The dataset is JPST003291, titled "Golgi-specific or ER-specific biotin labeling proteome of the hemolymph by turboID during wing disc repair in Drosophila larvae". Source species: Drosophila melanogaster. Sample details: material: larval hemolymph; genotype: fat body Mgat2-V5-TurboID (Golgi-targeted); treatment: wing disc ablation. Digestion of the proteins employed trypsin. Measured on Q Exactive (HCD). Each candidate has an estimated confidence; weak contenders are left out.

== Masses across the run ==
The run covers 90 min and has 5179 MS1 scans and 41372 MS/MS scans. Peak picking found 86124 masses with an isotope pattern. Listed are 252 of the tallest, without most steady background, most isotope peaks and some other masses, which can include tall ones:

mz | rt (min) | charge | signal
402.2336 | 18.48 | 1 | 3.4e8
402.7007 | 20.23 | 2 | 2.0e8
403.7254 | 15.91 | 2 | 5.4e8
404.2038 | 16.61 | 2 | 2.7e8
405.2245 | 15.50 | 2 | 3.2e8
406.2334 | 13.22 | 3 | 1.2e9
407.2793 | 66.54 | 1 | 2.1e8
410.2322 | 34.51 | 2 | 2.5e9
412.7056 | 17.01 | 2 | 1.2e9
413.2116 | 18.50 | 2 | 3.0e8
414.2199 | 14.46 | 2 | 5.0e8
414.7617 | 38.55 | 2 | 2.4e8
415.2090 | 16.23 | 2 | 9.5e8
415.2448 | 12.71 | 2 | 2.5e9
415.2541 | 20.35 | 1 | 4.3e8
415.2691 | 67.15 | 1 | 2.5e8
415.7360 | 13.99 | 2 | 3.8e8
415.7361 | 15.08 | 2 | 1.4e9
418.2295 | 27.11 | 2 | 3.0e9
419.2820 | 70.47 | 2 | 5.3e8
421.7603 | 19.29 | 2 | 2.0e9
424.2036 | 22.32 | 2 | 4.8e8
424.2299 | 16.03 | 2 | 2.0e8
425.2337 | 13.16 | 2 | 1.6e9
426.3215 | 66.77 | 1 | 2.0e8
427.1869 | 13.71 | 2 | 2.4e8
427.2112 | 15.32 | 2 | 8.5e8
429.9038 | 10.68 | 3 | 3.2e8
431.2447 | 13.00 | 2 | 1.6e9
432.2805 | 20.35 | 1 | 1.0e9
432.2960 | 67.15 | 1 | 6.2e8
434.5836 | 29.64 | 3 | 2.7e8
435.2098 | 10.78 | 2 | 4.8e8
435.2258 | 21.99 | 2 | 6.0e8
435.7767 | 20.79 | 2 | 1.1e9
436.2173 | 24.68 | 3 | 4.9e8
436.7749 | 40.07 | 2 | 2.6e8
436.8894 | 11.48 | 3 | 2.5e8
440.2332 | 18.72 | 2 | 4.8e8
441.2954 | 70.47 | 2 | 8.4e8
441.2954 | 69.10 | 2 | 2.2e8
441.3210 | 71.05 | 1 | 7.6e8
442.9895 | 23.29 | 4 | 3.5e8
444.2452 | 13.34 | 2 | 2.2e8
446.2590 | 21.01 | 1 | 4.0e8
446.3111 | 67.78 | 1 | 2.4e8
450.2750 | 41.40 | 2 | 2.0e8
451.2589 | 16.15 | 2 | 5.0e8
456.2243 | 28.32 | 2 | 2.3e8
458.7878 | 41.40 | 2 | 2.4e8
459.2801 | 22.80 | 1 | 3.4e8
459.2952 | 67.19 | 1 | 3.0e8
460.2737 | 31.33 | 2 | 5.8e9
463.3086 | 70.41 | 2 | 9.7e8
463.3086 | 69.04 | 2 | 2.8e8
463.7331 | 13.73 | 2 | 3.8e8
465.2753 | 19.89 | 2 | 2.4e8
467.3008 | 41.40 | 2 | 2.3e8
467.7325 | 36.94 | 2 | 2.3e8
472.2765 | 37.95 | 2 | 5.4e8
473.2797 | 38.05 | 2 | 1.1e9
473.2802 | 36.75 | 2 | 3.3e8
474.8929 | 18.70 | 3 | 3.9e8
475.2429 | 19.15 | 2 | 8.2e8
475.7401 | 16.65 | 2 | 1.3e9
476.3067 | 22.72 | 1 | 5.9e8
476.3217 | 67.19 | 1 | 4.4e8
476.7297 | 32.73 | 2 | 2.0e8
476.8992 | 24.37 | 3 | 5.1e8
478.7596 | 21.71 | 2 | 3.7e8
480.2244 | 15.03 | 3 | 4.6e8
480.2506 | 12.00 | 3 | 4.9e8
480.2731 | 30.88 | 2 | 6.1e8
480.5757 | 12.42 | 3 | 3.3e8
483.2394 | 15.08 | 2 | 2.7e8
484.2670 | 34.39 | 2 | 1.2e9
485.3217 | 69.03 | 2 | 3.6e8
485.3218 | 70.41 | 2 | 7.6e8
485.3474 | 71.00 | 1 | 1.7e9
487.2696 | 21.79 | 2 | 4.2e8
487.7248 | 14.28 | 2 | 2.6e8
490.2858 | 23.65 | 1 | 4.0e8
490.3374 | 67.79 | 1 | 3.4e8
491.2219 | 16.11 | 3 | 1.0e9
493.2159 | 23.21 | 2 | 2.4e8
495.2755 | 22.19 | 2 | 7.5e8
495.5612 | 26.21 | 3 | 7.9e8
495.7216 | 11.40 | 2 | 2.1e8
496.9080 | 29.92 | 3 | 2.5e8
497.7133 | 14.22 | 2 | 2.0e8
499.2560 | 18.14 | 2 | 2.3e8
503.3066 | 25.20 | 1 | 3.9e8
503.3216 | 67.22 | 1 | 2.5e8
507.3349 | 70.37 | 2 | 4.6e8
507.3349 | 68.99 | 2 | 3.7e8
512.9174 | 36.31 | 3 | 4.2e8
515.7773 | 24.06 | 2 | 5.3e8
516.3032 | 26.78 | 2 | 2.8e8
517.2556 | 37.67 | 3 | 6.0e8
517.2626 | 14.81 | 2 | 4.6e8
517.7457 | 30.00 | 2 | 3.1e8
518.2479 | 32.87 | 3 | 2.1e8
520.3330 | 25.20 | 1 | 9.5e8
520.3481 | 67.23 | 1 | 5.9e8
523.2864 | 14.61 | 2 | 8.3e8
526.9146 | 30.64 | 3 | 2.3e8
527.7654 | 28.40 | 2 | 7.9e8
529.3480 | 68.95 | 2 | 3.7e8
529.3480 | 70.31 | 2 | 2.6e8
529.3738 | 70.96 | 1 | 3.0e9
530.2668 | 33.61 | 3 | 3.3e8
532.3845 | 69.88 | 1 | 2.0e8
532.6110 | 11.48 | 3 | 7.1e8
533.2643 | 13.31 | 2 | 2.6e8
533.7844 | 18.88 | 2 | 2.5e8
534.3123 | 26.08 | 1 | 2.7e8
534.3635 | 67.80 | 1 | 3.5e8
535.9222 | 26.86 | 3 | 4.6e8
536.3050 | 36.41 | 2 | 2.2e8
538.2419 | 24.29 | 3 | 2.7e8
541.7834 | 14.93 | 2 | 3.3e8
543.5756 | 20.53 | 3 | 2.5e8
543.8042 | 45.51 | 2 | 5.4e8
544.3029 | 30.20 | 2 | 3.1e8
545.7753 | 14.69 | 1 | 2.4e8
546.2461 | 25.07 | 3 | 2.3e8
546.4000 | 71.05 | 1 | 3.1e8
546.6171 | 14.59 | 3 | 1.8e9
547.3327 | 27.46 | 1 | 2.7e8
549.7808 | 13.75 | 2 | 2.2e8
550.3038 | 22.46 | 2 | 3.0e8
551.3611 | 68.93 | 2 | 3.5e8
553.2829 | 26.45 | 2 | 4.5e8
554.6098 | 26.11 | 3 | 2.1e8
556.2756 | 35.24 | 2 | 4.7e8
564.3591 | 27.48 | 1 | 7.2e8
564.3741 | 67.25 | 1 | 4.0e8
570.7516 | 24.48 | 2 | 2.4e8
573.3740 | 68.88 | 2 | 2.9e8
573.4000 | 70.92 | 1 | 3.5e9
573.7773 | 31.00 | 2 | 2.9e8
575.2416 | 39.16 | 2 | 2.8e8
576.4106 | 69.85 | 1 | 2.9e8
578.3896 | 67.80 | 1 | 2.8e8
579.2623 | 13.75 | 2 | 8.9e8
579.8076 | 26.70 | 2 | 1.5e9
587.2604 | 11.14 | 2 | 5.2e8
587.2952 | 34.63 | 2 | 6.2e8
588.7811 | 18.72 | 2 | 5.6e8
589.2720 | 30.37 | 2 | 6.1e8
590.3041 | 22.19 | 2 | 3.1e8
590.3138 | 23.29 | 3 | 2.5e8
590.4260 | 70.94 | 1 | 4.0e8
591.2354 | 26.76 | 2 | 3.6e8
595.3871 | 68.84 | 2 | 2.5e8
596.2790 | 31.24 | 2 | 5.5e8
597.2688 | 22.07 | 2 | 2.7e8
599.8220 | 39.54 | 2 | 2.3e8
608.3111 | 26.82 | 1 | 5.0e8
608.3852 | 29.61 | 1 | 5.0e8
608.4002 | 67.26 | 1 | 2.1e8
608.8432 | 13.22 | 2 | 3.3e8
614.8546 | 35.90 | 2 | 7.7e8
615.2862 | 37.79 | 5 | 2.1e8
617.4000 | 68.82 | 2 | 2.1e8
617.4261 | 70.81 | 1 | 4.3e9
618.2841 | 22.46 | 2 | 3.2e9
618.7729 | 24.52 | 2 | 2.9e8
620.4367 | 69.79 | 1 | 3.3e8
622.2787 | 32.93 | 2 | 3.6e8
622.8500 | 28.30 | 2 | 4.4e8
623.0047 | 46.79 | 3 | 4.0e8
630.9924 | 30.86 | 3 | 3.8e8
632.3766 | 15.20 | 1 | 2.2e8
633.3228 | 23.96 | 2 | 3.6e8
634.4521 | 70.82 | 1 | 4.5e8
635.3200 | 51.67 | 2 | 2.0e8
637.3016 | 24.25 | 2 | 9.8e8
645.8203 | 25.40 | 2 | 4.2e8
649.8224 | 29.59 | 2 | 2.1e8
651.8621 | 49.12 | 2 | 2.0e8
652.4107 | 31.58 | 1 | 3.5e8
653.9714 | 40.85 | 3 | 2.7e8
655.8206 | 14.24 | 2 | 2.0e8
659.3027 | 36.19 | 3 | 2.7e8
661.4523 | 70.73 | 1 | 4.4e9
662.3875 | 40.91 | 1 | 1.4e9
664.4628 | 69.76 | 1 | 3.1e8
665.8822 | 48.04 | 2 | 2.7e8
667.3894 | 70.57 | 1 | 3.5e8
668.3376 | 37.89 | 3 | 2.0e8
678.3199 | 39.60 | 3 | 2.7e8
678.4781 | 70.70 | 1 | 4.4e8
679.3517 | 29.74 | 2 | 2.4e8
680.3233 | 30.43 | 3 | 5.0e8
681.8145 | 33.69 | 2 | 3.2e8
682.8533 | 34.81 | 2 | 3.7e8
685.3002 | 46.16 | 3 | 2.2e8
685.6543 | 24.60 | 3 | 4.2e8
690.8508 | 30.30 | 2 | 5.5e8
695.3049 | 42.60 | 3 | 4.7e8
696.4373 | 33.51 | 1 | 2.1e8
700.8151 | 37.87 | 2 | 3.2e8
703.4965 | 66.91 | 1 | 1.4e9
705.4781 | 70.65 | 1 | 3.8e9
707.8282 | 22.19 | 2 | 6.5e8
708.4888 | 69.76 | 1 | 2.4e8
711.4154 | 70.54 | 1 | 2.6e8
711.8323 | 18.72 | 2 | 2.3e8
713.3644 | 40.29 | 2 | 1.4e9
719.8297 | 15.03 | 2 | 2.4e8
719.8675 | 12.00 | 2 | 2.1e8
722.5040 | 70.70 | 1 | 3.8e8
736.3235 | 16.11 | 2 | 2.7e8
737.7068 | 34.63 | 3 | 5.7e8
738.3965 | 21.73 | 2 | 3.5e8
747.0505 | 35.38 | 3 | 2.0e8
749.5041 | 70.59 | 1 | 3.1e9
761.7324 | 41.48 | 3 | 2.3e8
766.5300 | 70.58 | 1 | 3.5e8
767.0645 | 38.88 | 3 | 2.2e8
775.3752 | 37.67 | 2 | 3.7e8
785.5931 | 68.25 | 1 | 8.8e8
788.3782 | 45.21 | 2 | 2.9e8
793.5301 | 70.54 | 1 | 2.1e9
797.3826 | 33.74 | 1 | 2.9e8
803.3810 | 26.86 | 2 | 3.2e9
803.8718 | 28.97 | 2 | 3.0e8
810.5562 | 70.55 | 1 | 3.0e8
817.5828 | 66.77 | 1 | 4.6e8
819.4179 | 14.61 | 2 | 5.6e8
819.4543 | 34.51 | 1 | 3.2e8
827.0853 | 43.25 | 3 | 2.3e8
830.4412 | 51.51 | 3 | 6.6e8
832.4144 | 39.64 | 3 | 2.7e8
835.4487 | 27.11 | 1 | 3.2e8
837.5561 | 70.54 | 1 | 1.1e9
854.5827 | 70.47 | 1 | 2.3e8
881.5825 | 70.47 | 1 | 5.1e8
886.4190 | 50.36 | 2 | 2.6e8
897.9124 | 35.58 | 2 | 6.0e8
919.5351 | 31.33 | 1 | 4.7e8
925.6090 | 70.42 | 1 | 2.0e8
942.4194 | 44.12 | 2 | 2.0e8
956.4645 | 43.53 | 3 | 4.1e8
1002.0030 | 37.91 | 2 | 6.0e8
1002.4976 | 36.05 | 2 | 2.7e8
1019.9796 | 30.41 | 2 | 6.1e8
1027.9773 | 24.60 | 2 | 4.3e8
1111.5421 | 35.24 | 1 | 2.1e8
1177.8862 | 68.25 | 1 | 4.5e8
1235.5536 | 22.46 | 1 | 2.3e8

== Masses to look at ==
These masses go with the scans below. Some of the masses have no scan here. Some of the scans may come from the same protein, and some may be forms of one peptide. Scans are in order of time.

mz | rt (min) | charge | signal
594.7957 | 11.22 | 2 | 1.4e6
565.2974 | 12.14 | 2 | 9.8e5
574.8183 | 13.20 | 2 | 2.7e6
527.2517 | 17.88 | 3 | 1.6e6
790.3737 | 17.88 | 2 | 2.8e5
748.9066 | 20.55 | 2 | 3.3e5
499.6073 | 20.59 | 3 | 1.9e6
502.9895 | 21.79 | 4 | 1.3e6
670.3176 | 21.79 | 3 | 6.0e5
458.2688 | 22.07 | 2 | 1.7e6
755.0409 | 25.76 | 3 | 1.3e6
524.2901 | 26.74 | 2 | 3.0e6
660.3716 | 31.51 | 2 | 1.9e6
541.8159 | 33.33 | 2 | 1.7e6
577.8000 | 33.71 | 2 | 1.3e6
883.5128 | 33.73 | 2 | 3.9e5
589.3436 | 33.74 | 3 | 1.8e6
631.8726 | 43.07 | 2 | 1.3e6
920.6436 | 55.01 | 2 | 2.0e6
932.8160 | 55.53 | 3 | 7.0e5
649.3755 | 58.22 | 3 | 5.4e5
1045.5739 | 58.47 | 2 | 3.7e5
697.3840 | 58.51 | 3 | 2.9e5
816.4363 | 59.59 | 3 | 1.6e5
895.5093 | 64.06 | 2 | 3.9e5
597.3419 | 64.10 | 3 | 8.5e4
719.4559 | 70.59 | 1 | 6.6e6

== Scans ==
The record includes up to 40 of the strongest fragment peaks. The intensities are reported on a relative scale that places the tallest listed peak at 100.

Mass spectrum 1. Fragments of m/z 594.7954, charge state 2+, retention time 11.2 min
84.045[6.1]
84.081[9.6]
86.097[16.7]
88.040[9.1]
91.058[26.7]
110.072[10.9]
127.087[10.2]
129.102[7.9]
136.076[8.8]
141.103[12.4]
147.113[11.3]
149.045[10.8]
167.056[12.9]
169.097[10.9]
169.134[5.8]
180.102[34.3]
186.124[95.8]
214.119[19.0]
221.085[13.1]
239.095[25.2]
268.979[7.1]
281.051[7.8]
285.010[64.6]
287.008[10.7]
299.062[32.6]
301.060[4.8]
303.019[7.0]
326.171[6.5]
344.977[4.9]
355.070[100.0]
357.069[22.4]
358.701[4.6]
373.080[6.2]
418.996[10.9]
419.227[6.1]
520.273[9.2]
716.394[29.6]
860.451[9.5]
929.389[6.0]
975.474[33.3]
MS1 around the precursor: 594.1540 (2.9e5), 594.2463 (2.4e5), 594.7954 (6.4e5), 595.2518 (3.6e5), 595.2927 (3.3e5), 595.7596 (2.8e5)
Annotated peaks:
ion	m/z
imm K-NH3	84.081
imm D	88.040
y_1-H2O	129.102
y_1	147.113
a_2	186.124
b_2	214.119
y_7++	358.701
y_4	419.227
y_5	520.273
y_7	716.394
y_9	860.451
y_10	975.474
Best hit: NVDGSPVTNSAK - 99%
Protein: CD109 antigen (Tep2, Q9NFV7)

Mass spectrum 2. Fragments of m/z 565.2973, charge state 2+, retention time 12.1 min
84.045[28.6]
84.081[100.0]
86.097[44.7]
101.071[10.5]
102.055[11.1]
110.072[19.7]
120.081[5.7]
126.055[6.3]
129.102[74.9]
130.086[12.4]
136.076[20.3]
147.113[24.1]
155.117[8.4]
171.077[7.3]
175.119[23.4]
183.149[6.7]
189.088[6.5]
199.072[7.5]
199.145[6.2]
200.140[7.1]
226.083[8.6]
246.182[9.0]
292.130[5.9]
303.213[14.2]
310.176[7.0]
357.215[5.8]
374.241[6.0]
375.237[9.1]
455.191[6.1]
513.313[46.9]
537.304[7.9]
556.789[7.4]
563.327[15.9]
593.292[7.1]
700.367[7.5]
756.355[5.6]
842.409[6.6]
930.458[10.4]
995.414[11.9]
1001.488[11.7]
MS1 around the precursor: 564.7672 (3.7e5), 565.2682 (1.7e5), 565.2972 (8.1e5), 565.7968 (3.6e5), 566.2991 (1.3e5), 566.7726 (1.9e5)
Annotated peaks:
ion	m/z
imm E-H2O	84.045
imm K-NH3	84.081
imm Q	101.071
imm E	102.055
y_1-H2O	129.102
y_1-NH3	130.086
imm Y	136.076
y_1	147.113
b_2	200.140
y_2	246.182
y_3-NH3	357.215
y_3	374.241
internal YYQ	455.191
y_4	537.304
prec-NH3++	556.789
b_5	593.292
y_5	700.367
b_6	756.355
y_7	930.458
y_8	1001.488
Best hit: KATEYYQVK - 99%
Protein: CD109 antigen (Tep2, Q9NFV7)

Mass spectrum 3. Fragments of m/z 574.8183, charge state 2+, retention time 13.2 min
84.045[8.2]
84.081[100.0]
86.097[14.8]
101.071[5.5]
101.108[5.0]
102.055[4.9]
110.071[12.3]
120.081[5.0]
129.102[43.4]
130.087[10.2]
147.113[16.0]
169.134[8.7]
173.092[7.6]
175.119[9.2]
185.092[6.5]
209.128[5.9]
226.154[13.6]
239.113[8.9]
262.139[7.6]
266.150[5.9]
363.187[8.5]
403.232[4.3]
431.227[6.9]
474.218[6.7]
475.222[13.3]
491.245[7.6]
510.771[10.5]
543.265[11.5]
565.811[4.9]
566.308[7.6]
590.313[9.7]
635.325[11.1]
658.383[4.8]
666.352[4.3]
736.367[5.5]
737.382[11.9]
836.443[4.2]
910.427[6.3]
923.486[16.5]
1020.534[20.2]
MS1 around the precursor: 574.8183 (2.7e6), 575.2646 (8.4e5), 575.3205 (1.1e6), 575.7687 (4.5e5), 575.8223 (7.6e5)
Annotated peaks:
ion	m/z
imm Q-NH3	84.045
imm K-NH3	84.081
imm Q	101.071
a_1	101.108
imm F	120.081
y_1-H2O	129.102
y_1-NH3	130.087
y_1	147.113
b_2-NH3	209.128
b_2	226.154
y_2	262.139
y_3	363.187
internal PSVF	431.227
y_4-NH3	474.218
y_4	491.245
y_9++	510.771
prec-H2O++	565.811
prec-NH3++	566.308
y_5	590.313
y_6	737.382
y_7	836.443
y_8	923.486
y_9	1020.534
Best hit: KPSVFVQTDK - 99%
Protein: CD109 antigen (Tep2, Q9NFV7)

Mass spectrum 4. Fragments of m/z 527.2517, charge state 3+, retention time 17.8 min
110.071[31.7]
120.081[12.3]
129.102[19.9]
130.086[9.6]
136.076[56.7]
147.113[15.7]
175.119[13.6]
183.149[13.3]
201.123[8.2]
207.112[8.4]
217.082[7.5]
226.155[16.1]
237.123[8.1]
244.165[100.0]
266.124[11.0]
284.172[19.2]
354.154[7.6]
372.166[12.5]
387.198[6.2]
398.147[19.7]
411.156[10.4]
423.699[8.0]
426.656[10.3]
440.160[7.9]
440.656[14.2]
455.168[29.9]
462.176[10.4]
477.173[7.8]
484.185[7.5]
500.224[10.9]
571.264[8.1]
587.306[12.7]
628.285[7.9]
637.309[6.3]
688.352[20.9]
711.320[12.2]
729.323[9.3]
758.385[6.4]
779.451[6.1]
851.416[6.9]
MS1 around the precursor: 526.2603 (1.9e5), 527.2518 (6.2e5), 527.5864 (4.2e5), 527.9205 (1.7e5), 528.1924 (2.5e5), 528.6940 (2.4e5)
Annotated peaks:
ion	m/z
imm H	110.071
imm F	120.081
y_1-H2O	129.102
y_1-NH3	130.086
imm Y	136.076
y_1	147.113
a_2	207.112
internal TD	217.082
y_2-H2O	226.155
y_2	244.165
internal HQ	266.124
b_3-H2O	354.154
b_3	372.166
b_4	500.224
b_5	571.264
y_5	587.306
b_6	628.285
y_6	688.352
b_7-H2O	711.320
y_7	851.416
Best hit: SFHQAGTYTDIDPK - 99%
Protein: CD109 antigen (Tep2, Q9NFV7)

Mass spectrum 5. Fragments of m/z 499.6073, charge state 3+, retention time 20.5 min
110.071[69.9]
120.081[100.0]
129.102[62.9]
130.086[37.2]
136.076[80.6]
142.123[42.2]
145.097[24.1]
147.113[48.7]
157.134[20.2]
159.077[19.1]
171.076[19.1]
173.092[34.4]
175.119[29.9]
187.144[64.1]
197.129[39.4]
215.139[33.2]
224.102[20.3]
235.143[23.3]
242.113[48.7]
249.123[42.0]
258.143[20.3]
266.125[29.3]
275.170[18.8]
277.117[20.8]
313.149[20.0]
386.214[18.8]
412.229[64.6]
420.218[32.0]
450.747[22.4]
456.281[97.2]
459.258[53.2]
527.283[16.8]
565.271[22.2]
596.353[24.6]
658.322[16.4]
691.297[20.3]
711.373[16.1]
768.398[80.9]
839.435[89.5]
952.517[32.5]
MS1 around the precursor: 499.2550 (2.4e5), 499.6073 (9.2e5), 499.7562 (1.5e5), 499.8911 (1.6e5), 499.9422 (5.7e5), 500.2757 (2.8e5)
Annotated peaks:
ion	m/z
imm H	110.071
y_1-H2O	129.102
y_1-NH3	130.086
internal TA-CO	145.097
y_1	147.113
internal SA	159.077
internal TA	173.092
a_2	187.144
b_2-H2O	197.129
b_2	215.139
y_2-NH3	258.143
internal HQ	266.125
y_2	275.170
y_3	412.229
y_8++	420.218
b_6-H2O	527.283
y_5	596.353
y_6	711.373
y_7	768.398
y_8	839.435
y_9	952.517
Best hit: ITATSALAGDAIHQK - 99%
Protein: CD109 antigen (Tep2, Q9NFV7)

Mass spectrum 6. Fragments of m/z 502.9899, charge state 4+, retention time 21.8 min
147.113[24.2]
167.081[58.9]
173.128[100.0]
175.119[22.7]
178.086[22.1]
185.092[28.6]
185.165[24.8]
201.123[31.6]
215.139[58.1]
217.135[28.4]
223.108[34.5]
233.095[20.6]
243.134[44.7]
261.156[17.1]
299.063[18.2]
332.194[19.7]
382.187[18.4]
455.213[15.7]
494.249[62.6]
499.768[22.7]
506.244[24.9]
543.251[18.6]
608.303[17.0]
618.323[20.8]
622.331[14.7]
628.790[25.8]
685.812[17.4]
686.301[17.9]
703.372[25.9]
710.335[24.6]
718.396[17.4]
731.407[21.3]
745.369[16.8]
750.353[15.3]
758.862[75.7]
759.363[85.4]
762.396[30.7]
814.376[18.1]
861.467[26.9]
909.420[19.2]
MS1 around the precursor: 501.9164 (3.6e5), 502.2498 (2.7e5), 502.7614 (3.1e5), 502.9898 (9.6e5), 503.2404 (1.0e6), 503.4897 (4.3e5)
Annotated peaks:
ion	m/z
y_1	147.113
a_2	223.108
b_2-H2O	233.095
y_2	261.156
y_3	332.194
y_12+++	506.244
y_5	608.303
y_11++	710.335
y_6	745.369
y_12-NH3++	750.353
y_12++	758.862
y_12++ isotope	759.363
y_13-H2O++	814.376
Best hit: YSIEPYERPEHFEANK - 90%
Protein: CD109 antigen (Tep2, Q9NFV7)

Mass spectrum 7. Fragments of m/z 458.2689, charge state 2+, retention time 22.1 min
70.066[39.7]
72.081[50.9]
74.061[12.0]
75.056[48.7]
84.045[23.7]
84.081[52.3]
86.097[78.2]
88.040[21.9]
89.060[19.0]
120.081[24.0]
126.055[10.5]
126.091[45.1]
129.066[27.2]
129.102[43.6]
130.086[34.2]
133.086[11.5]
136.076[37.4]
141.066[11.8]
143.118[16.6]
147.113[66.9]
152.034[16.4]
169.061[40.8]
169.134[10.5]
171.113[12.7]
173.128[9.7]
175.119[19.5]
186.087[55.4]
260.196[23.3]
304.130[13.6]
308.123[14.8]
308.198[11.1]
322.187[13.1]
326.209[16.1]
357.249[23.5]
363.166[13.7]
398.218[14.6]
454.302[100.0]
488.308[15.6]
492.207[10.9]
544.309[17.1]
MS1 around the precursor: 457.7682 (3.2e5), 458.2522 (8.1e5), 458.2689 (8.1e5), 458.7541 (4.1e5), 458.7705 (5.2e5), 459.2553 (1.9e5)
Annotated peaks:
ion	m/z
imm P	70.066
imm Q-NH3	84.045
imm K-NH3	84.081
imm L/I	86.097
y_1-H2O	129.102
y_1-NH3	130.086
imm Y	136.076
y_1	147.113
b_2-NH3	169.061
b_2	186.087
y_2	260.196
internal LPP	308.198
y_3	357.249
y_4	454.302
Best hit: GQYLPPIK - 99%
Protein: CD109 antigen (Tep2, Q9NFV7)

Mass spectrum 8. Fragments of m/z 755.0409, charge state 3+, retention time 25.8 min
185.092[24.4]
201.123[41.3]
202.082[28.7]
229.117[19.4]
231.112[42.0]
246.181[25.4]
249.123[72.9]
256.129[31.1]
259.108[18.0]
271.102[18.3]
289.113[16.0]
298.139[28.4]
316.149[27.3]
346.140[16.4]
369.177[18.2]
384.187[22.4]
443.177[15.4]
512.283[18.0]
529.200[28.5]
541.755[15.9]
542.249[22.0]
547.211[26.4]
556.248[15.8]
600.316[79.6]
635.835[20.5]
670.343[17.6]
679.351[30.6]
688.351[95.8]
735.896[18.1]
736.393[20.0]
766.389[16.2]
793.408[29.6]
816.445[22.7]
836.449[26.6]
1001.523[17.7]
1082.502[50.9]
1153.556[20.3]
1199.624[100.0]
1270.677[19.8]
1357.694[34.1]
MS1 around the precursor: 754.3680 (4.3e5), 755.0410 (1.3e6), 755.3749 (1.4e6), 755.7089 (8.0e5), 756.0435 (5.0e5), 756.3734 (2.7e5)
Annotated peaks:
ion	m/z
internal PS	185.092
internal SI	201.123
internal SN	202.082
internal ID	229.117
y_2	246.181
a_2	249.123
internal SAP	256.129
b_2-H2O	259.108
internal SNS-H2O	271.102
internal SNS	289.113
internal SID-H2O	298.139
internal SID	316.149
b_3-H2O	346.140
internal APTN	384.187
internal PSEE	443.177
internal PTNAK	512.283
b_5-H2O	547.211
y_11++	600.316
y_12++	635.835
y_6-H2O	670.343
y_13++	679.351
y_6	688.351
y_14++	735.896
y_14++ isotope	736.393
y_15++	793.408
y_7	816.445
y_9	1001.523
y_11	1199.624
y_13	1357.694
Best hit: EFSNSIDISAPTNAKPSEEVK - 90%
Protein: a variant or close relative of CD109 antigen (Tep2, Q9NFV7)

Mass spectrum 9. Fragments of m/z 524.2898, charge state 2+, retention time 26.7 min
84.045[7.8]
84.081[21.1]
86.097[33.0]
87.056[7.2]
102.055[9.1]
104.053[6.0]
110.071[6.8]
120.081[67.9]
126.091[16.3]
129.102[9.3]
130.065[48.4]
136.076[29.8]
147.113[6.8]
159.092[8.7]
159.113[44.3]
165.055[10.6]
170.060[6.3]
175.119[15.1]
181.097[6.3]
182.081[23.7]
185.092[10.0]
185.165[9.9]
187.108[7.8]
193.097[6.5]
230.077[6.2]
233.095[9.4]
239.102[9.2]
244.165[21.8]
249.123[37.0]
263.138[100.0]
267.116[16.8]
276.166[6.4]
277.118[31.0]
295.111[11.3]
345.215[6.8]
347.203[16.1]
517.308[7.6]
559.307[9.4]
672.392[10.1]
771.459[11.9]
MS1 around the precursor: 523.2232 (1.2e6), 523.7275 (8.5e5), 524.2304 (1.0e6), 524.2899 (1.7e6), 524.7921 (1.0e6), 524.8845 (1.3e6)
Annotated peaks:
ion	m/z
imm E-H2O	84.045
imm K-NH3	84.081
imm L/I	86.097
imm E	102.055
imm F	120.081
y_1-H2O	129.102
y_1	147.113
y_2	244.165
a_2	249.123
b_2	277.118
y_3	345.215
y_5	559.307
y_6	672.392
y_7	771.459
Best hit: FEVIVDTPK - 99%
Protein: CD109 antigen (Tep2, Q9NFV7)

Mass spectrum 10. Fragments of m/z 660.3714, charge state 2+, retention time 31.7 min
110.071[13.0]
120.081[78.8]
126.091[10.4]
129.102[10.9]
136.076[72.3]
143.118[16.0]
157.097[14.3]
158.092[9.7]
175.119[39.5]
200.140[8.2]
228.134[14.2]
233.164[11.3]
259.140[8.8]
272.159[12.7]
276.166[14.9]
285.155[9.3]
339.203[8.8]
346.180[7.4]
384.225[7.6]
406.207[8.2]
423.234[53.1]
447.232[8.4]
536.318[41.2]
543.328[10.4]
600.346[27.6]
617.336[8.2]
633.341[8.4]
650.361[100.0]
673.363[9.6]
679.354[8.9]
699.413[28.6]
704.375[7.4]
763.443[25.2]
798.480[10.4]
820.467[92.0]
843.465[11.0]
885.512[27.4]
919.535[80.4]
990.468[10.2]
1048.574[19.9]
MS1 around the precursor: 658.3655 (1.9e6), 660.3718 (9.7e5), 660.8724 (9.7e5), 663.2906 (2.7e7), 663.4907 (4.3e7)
Annotated peaks:
ion	m/z
imm Y	136.076
y_1-NH3	158.092
y_1	175.119
b_3	272.159
y_5	543.328
y_6	600.346
y_7	699.413
y_8	798.480
y_9	885.512
y_10	1048.574
Best hit: TGIYSVVGPGTLR - 98%
Protein: CD109 antigen (Tep2, Q9NFV7)

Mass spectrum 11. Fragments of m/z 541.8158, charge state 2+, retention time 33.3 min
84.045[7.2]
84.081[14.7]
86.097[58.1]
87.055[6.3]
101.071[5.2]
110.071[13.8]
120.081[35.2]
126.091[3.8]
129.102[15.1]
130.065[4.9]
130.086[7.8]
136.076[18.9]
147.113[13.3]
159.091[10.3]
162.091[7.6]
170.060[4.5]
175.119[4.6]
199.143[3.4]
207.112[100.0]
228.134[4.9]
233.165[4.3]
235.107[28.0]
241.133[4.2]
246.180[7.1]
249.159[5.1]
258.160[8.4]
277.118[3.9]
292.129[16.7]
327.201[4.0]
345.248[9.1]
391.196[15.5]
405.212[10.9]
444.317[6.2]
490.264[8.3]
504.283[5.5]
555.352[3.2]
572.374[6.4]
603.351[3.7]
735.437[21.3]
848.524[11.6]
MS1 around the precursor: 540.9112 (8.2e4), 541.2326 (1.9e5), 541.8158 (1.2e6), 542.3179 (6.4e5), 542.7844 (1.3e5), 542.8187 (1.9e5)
Annotated peaks:
ion	m/z
imm Q-NH3	84.045
imm K-NH3	84.081
imm L/I	86.097
imm Q	101.071
imm F	120.081
y_1-H2O	129.102
y_1-NH3	130.086
imm Y	136.076
y_1	147.113
internal VV	199.143
a_2	207.112
internal QV	228.134
b_2	235.107
y_2	246.180
internal YQ	292.129
internal QVV	327.201
y_3	345.248
internal YQV	391.196
internal IYQ	405.212
y_4	444.317
internal YQVV	490.264
internal IYQV	504.283
y_5-NH3	555.352
y_5	572.374
y_6	735.437
y_7	848.524
Best hit: SFIYQVVVK - 99%
Protein: CD109 antigen (Tep2, Q9NFV7)

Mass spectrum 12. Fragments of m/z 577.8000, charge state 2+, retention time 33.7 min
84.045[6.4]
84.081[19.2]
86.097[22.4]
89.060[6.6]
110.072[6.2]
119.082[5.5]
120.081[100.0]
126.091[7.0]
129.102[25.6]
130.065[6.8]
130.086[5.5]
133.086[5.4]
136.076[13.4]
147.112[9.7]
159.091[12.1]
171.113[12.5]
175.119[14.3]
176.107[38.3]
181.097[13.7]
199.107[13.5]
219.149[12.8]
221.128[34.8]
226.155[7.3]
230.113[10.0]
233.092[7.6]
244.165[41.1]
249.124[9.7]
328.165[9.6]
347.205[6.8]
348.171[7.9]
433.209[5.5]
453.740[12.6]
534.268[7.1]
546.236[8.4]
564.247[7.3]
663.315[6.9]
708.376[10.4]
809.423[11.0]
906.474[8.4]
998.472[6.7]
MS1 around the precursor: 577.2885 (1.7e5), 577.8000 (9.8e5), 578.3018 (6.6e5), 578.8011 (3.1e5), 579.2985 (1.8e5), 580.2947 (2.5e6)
Annotated peaks:
ion	m/z
imm K-NH3	84.081
imm F	120.081
y_1-H2O	129.102
y_1-NH3	130.086
y_1	147.112
internal TP-CO	171.113
internal TP-H2O	181.097
internal TP	199.107
a_2	221.128
y_2-H2O	226.155
y_2	244.165
b_2	249.124
b_3-H2O	328.165
internal PTFS	433.209
y_8++	453.740
internal PTFSM	564.247
b_6-H2O	663.315
y_6	708.376
y_7	809.423
y_8	906.474
Best hit: FTPTFSMVPK - 99%
Protein: CD109 antigen (Tep2, Q9NFV7)

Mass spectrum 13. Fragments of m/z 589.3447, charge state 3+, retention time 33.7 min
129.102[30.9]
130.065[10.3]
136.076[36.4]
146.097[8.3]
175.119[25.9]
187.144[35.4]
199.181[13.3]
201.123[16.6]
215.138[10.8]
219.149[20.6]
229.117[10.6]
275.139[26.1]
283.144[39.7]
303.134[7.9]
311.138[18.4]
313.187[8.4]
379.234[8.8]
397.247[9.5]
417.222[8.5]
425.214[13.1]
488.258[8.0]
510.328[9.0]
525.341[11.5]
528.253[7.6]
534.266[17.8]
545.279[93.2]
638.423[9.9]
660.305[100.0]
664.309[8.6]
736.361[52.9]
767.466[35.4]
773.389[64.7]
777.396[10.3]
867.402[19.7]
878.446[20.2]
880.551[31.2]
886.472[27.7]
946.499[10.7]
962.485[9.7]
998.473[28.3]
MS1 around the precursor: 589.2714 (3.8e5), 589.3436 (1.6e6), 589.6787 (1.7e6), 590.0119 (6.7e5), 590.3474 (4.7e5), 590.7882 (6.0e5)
Annotated peaks:
ion	m/z
y_1	175.119
internal IS	201.123
a_2	215.138
internal ID	229.117
internal PISV	397.247
y_3	417.222
y_4	488.258
internal PISVI	510.328
y_5-NH3	528.253
y_5	545.279
y_6	660.305
b_7	767.466
y_7	773.389
b_8	880.551
y_8	886.472
Best hit: IEKPISVIIIDGAQNR - 99%
Protein: CD109 antigen (Tep2, Q9NFV7)

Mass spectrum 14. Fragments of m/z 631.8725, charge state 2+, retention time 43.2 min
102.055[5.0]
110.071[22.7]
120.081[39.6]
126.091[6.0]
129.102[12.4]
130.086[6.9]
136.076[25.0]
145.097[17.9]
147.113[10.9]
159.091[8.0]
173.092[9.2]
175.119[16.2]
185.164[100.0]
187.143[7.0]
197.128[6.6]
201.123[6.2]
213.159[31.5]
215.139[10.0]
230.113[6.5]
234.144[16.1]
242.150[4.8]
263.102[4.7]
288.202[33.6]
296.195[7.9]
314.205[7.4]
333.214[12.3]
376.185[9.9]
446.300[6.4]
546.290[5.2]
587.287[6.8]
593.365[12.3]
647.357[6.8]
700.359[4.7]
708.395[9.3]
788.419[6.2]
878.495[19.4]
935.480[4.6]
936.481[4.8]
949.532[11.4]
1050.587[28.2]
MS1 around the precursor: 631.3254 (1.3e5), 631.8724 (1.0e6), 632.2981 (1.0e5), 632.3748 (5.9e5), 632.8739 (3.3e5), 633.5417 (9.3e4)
Annotated peaks:
ion	m/z
imm F	120.081
y_1-H2O	129.102
y_1-NH3	130.086
internal TA-CO	145.097
y_1	147.113
internal TA	173.092
a_2	185.164
internal IT-CO	187.143
internal IT-H2O	197.128
b_2	213.159
internal IT	215.139
internal TAG	230.113
y_2	234.144
internal AGL	242.150
internal DF	263.102
b_3-H2O	296.195
b_3	314.205
y_3	333.214
internal LDF	376.185
y_4	446.300
y_5	593.365
y_6	708.395
y_8	878.495
y_9	949.532
y_10	1050.587
Best hit: VITAGLDFLVSK - 99%
Protein: CD109 antigen (Tep2, Q9NFV7)

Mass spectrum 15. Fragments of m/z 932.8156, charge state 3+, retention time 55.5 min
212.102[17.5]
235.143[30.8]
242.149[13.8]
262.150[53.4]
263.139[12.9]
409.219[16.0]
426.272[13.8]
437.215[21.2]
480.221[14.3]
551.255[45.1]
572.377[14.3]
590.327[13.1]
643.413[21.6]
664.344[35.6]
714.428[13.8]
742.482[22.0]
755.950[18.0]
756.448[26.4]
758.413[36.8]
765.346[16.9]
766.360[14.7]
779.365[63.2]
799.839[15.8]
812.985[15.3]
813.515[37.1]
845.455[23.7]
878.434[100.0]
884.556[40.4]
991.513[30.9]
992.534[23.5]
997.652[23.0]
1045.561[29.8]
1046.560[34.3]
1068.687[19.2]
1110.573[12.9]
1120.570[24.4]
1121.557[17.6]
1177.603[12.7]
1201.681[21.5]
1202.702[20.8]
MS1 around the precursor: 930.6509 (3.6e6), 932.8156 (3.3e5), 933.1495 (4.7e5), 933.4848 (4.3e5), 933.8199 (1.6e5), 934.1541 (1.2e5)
Annotated peaks:
ion	m/z
a_2	235.143
internal AAV	242.149
b_2	263.139
internal ALQL	426.272
y_5	572.377
y_6	643.413
y_7	742.482
y_8	813.515
y_9	884.556
y_11	1068.687
Best hit: YVAEEADKTDDQYSLAIAAVALQLAK - 90%
Protein: CD109 antigen (Tep2, Q9NFV7)

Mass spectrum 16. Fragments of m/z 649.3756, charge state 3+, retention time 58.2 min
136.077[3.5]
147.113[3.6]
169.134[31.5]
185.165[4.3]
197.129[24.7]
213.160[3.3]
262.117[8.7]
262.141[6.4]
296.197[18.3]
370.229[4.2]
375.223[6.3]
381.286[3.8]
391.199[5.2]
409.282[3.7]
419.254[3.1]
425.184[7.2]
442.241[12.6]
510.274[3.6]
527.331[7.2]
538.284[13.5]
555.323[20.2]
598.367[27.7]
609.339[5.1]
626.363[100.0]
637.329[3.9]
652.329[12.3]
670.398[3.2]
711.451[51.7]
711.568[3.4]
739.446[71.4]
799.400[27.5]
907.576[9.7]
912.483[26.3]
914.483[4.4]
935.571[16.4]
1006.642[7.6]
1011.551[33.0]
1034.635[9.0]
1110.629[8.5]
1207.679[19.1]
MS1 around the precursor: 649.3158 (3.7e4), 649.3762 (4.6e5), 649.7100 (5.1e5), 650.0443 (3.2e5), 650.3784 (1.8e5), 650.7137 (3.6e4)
Annotated peaks:
ion	m/z
imm Y	136.077
y_1	147.113
internal PV-CO	169.134
internal VI-CO	185.165
internal PV	197.129
internal VI	213.160
internal FN	262.117
y_2	262.141
internal PVV	296.197
b_7++	370.229
y_3	375.223
y_6-H2O++	391.199
internal IPVV	409.282
internal FNY	425.184
b_4	442.241
a_5	527.331
y_4	538.284
b_5	555.323
a_6	598.367
b_6-NH3	609.339
b_6	626.363
y_5	652.329
a_7	711.451
b_7	739.446
y_6	799.400
a_9	907.576
y_7	912.483
b_9	935.571
a_10	1006.642
y_8	1011.551
b_10	1034.635
y_9	1110.629
y_10	1207.679
Best hit: RGEVIAIPVVIFNYLDK - 99%
Protein: CD109 antigen (Tep2, Q9NFV7)

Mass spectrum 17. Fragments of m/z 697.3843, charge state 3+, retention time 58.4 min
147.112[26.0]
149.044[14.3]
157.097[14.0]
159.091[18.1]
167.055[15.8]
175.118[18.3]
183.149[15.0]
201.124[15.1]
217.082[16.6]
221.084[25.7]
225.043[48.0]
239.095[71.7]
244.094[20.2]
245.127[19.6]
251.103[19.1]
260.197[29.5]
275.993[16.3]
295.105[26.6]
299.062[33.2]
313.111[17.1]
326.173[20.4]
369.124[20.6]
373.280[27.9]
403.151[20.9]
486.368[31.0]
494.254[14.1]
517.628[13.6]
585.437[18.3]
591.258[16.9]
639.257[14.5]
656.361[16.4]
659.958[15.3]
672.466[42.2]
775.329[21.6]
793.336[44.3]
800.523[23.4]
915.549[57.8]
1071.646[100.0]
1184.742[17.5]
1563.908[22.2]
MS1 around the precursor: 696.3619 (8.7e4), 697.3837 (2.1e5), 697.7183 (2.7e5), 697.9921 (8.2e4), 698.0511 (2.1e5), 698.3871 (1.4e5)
Annotated peaks:
ion	m/z
y_1	147.112
internal VG	157.097
b_2	217.082
internal DQ	244.094
y_2	260.197
y_3	373.280
b_4	403.151
y_4	486.368
y_5	585.437
y_6	672.466
b_8-H2O	775.329
b_8	793.336
y_7	800.523
y_8	915.549
y_10	1071.646
Best hit: TDADSFVGLLGVDQSVLLLK - 99%
Protein: CD109 antigen (Tep2, Q9NFV7)

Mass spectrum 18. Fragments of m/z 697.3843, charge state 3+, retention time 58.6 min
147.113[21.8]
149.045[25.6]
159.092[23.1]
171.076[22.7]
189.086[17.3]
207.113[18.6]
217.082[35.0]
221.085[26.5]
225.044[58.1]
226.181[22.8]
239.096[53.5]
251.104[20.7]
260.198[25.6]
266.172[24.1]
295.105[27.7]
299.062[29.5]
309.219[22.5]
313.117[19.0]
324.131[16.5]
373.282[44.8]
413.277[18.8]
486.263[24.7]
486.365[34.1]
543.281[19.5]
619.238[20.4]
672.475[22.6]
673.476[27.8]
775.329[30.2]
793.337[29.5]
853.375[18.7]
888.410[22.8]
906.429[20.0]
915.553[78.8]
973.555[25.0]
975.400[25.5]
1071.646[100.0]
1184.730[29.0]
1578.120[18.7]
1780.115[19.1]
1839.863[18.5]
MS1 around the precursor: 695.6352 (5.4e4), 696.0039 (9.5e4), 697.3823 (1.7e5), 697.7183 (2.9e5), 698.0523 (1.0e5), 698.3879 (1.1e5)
The same precursor as scan 17 and at about the same time. Shared peaks include scan 17's b_8, y_1, y_2, y_3, y_4, y_6, y_8 and y_10.
Annotated peaks:
ion	m/z
y_1	147.113
a_2	189.086
b_2	217.082
y_2	260.198
y_3	373.282
internal SVLL	413.277
y_4	486.365
b_6-H2O	619.238
y_6	672.475
b_8-H2O	775.329
b_8	793.337
b_9-H2O	888.410
b_9	906.429
y_8	915.553
y_10	1071.646
y_11	1184.730
Best hit: TDADSFVGLLGVDQSVLLLK - 99%
Protein: CD109 antigen (Tep2, Q9NFV7)

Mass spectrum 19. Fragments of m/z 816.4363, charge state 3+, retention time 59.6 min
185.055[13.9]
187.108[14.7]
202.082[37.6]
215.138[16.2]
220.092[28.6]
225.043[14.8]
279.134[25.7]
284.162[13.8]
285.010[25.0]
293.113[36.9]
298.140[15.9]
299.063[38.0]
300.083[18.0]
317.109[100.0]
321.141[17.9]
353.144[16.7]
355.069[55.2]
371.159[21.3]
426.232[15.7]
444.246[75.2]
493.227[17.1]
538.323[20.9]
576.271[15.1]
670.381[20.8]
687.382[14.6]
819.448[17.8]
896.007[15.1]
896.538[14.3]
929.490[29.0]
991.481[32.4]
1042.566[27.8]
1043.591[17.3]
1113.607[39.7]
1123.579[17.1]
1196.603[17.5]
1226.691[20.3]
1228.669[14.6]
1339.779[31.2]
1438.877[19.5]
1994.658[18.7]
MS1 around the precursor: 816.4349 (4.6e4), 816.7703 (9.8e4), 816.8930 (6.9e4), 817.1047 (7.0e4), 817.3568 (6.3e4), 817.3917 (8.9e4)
Annotated peaks:
ion	m/z
b_2-NH3	185.055
b_2	202.082
internal IT	215.138
internal PAE	298.140
b_3-NH3	300.083
b_3	317.109
y_4-H2O	426.232
y_4	444.246
y_8	929.490
y_9	1042.566
y_10	1113.607
y_11	1226.691
y_12	1339.779
y_13	1438.877
Best hit: SNDVEITSYVLLALLEKDPAEK - 90%
Protein: CD109 antigen (Tep2, Q9NFV7)

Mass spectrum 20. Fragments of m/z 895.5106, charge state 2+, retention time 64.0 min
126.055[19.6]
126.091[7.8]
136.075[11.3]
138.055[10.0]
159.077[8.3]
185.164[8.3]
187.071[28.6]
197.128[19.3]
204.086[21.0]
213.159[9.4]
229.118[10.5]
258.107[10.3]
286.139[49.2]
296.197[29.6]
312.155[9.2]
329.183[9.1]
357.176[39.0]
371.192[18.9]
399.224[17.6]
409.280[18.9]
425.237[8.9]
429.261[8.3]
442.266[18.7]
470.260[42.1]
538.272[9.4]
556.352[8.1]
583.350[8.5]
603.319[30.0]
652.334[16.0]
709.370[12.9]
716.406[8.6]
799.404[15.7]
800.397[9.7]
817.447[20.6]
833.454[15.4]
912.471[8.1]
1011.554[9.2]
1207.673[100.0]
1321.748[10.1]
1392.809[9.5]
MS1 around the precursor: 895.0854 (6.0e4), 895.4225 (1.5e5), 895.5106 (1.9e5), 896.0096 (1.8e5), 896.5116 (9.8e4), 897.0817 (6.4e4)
Compared with scan 16, the neutral mass is about 156.10 Da lighter. Recurring here: scan 16's y_5, y_6, y_7, y_8 and y_10. Moved by the same mass: scan 16's b_4 to 286.139 (b_3 here), b_5 to 399.224 (b_4 here), b_6 to 470.260 (b_5 here), b_7 to 583.350 (b_6 here).
Annotated peaks:
ion	m/z
imm Y	136.075
a_2	159.077
internal VI-CO	185.164
b_2	187.071
internal PV	197.128
internal VI	213.159
internal EV	229.118
b_3	286.139
internal PVV	296.197
b_4	399.224
internal IPVV	409.280
a_5	442.266
b_5	470.260
internal PVVIF	556.352
b_6	583.350
y_5	652.334
y_6	799.404
y_7	912.471
y_8	1011.554
y_10	1207.673
Best hit: GEVIAIPVVIFNYLDK - 99%
Protein: CD109 antigen (Tep2, Q9NFV7)

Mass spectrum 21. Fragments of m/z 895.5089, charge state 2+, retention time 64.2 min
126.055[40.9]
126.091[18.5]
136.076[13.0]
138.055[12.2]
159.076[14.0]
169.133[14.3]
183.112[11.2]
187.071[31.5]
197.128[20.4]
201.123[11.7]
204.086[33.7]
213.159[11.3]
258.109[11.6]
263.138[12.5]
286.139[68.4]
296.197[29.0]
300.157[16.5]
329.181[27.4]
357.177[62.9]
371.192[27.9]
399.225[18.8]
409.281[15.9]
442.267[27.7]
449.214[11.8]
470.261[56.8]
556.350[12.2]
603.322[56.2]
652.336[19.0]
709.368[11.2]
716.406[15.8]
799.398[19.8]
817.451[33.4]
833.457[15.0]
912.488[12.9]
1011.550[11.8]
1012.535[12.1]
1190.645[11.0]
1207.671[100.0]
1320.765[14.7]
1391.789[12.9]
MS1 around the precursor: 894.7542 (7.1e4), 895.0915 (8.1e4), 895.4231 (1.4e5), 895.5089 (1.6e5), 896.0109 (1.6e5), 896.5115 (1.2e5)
The same precursor as scan 20 and at about the same time. The peaks in common include scan 20's b_3, b_4, b_5, y_5, y_6, y_7, y_8 and y_10.
Annotated peaks:
ion	m/z
imm Y	136.076
a_2	159.076
internal PV-CO	169.133
b_2	187.071
internal PV	197.128
internal VI	213.159
b_3	286.139
internal PVV	296.197
b_4	399.225
internal IPVV	409.281
a_5	442.267
b_5	470.261
internal PVVIF	556.350
y_5	652.336
y_6	799.398
y_7	912.488
y_8	1011.550
y_10-NH3	1190.645
y_10	1207.671
y_11	1320.765
y_12	1391.789
Best hit: GEVIAIPVVIFNYLDK - 99%
Protein: CD109 antigen (Tep2, Q9NFV7)

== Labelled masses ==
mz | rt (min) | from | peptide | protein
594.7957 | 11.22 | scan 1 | NVDGSPVTNSAK | Tep2
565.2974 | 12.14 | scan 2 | KATEYYQVK | Tep2
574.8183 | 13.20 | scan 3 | KPSVFVQTDK | Tep2
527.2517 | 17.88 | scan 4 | SFHQAGTYTDIDPK | Tep2
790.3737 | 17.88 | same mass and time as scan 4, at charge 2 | SFHQAGTYTDIDPK | Tep2
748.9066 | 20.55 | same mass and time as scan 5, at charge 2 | ITATSALAGDAIHQK | Tep2
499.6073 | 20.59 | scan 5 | ITATSALAGDAIHQK | Tep2
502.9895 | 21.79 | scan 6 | YSIEPYERPEHFEANK | Tep2
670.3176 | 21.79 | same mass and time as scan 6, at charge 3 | YSIEPYERPEHFEANK | Tep2
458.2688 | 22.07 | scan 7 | GQYLPPIK | Tep2
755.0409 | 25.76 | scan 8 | EFSNSIDISAPTNAKPSEEVK | a variant or close relative of Tep2
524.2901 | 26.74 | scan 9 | FEVIVDTPK | Tep2
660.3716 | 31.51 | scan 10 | TGIYSVVGPGTLR | Tep2
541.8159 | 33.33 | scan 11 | SFIYQVVVK | Tep2
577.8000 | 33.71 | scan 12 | FTPTFSMVPK | Tep2
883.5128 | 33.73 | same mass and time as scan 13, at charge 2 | IEKPISVIIIDGAQNR | Tep2
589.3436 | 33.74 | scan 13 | IEKPISVIIIDGAQNR | Tep2
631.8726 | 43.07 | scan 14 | VITAGLDFLVSK | Tep2
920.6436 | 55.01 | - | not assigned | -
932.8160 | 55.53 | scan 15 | YVAEEADKTDDQYSLAIAAVALQLAK | Tep2
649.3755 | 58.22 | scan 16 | RGEVIAIPVVIFNYLDK | Tep2
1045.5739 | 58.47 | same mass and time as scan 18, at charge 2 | TDADSFVGLLGVDQSVLLLK | Tep2
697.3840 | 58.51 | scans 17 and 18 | TDADSFVGLLGVDQSVLLLK | Tep2
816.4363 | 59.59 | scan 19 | SNDVEITSYVLLALLEKDPAEK | Tep2
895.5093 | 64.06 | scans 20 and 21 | GEVIAIPVVIFNYLDK | Tep2
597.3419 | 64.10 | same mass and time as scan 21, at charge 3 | GEVIAIPVVIFNYLDK | Tep2
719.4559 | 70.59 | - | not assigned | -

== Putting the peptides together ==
- Scans 1, 2, 3, 4, 5, 6, 7, 8, 9, 10, 11, 12, 13, 14, 15, 16, 17, 18, 19, 20 and 21: 19 peptides of CD109 antigen (Tep2, Q9NFV7) or of its close relatives.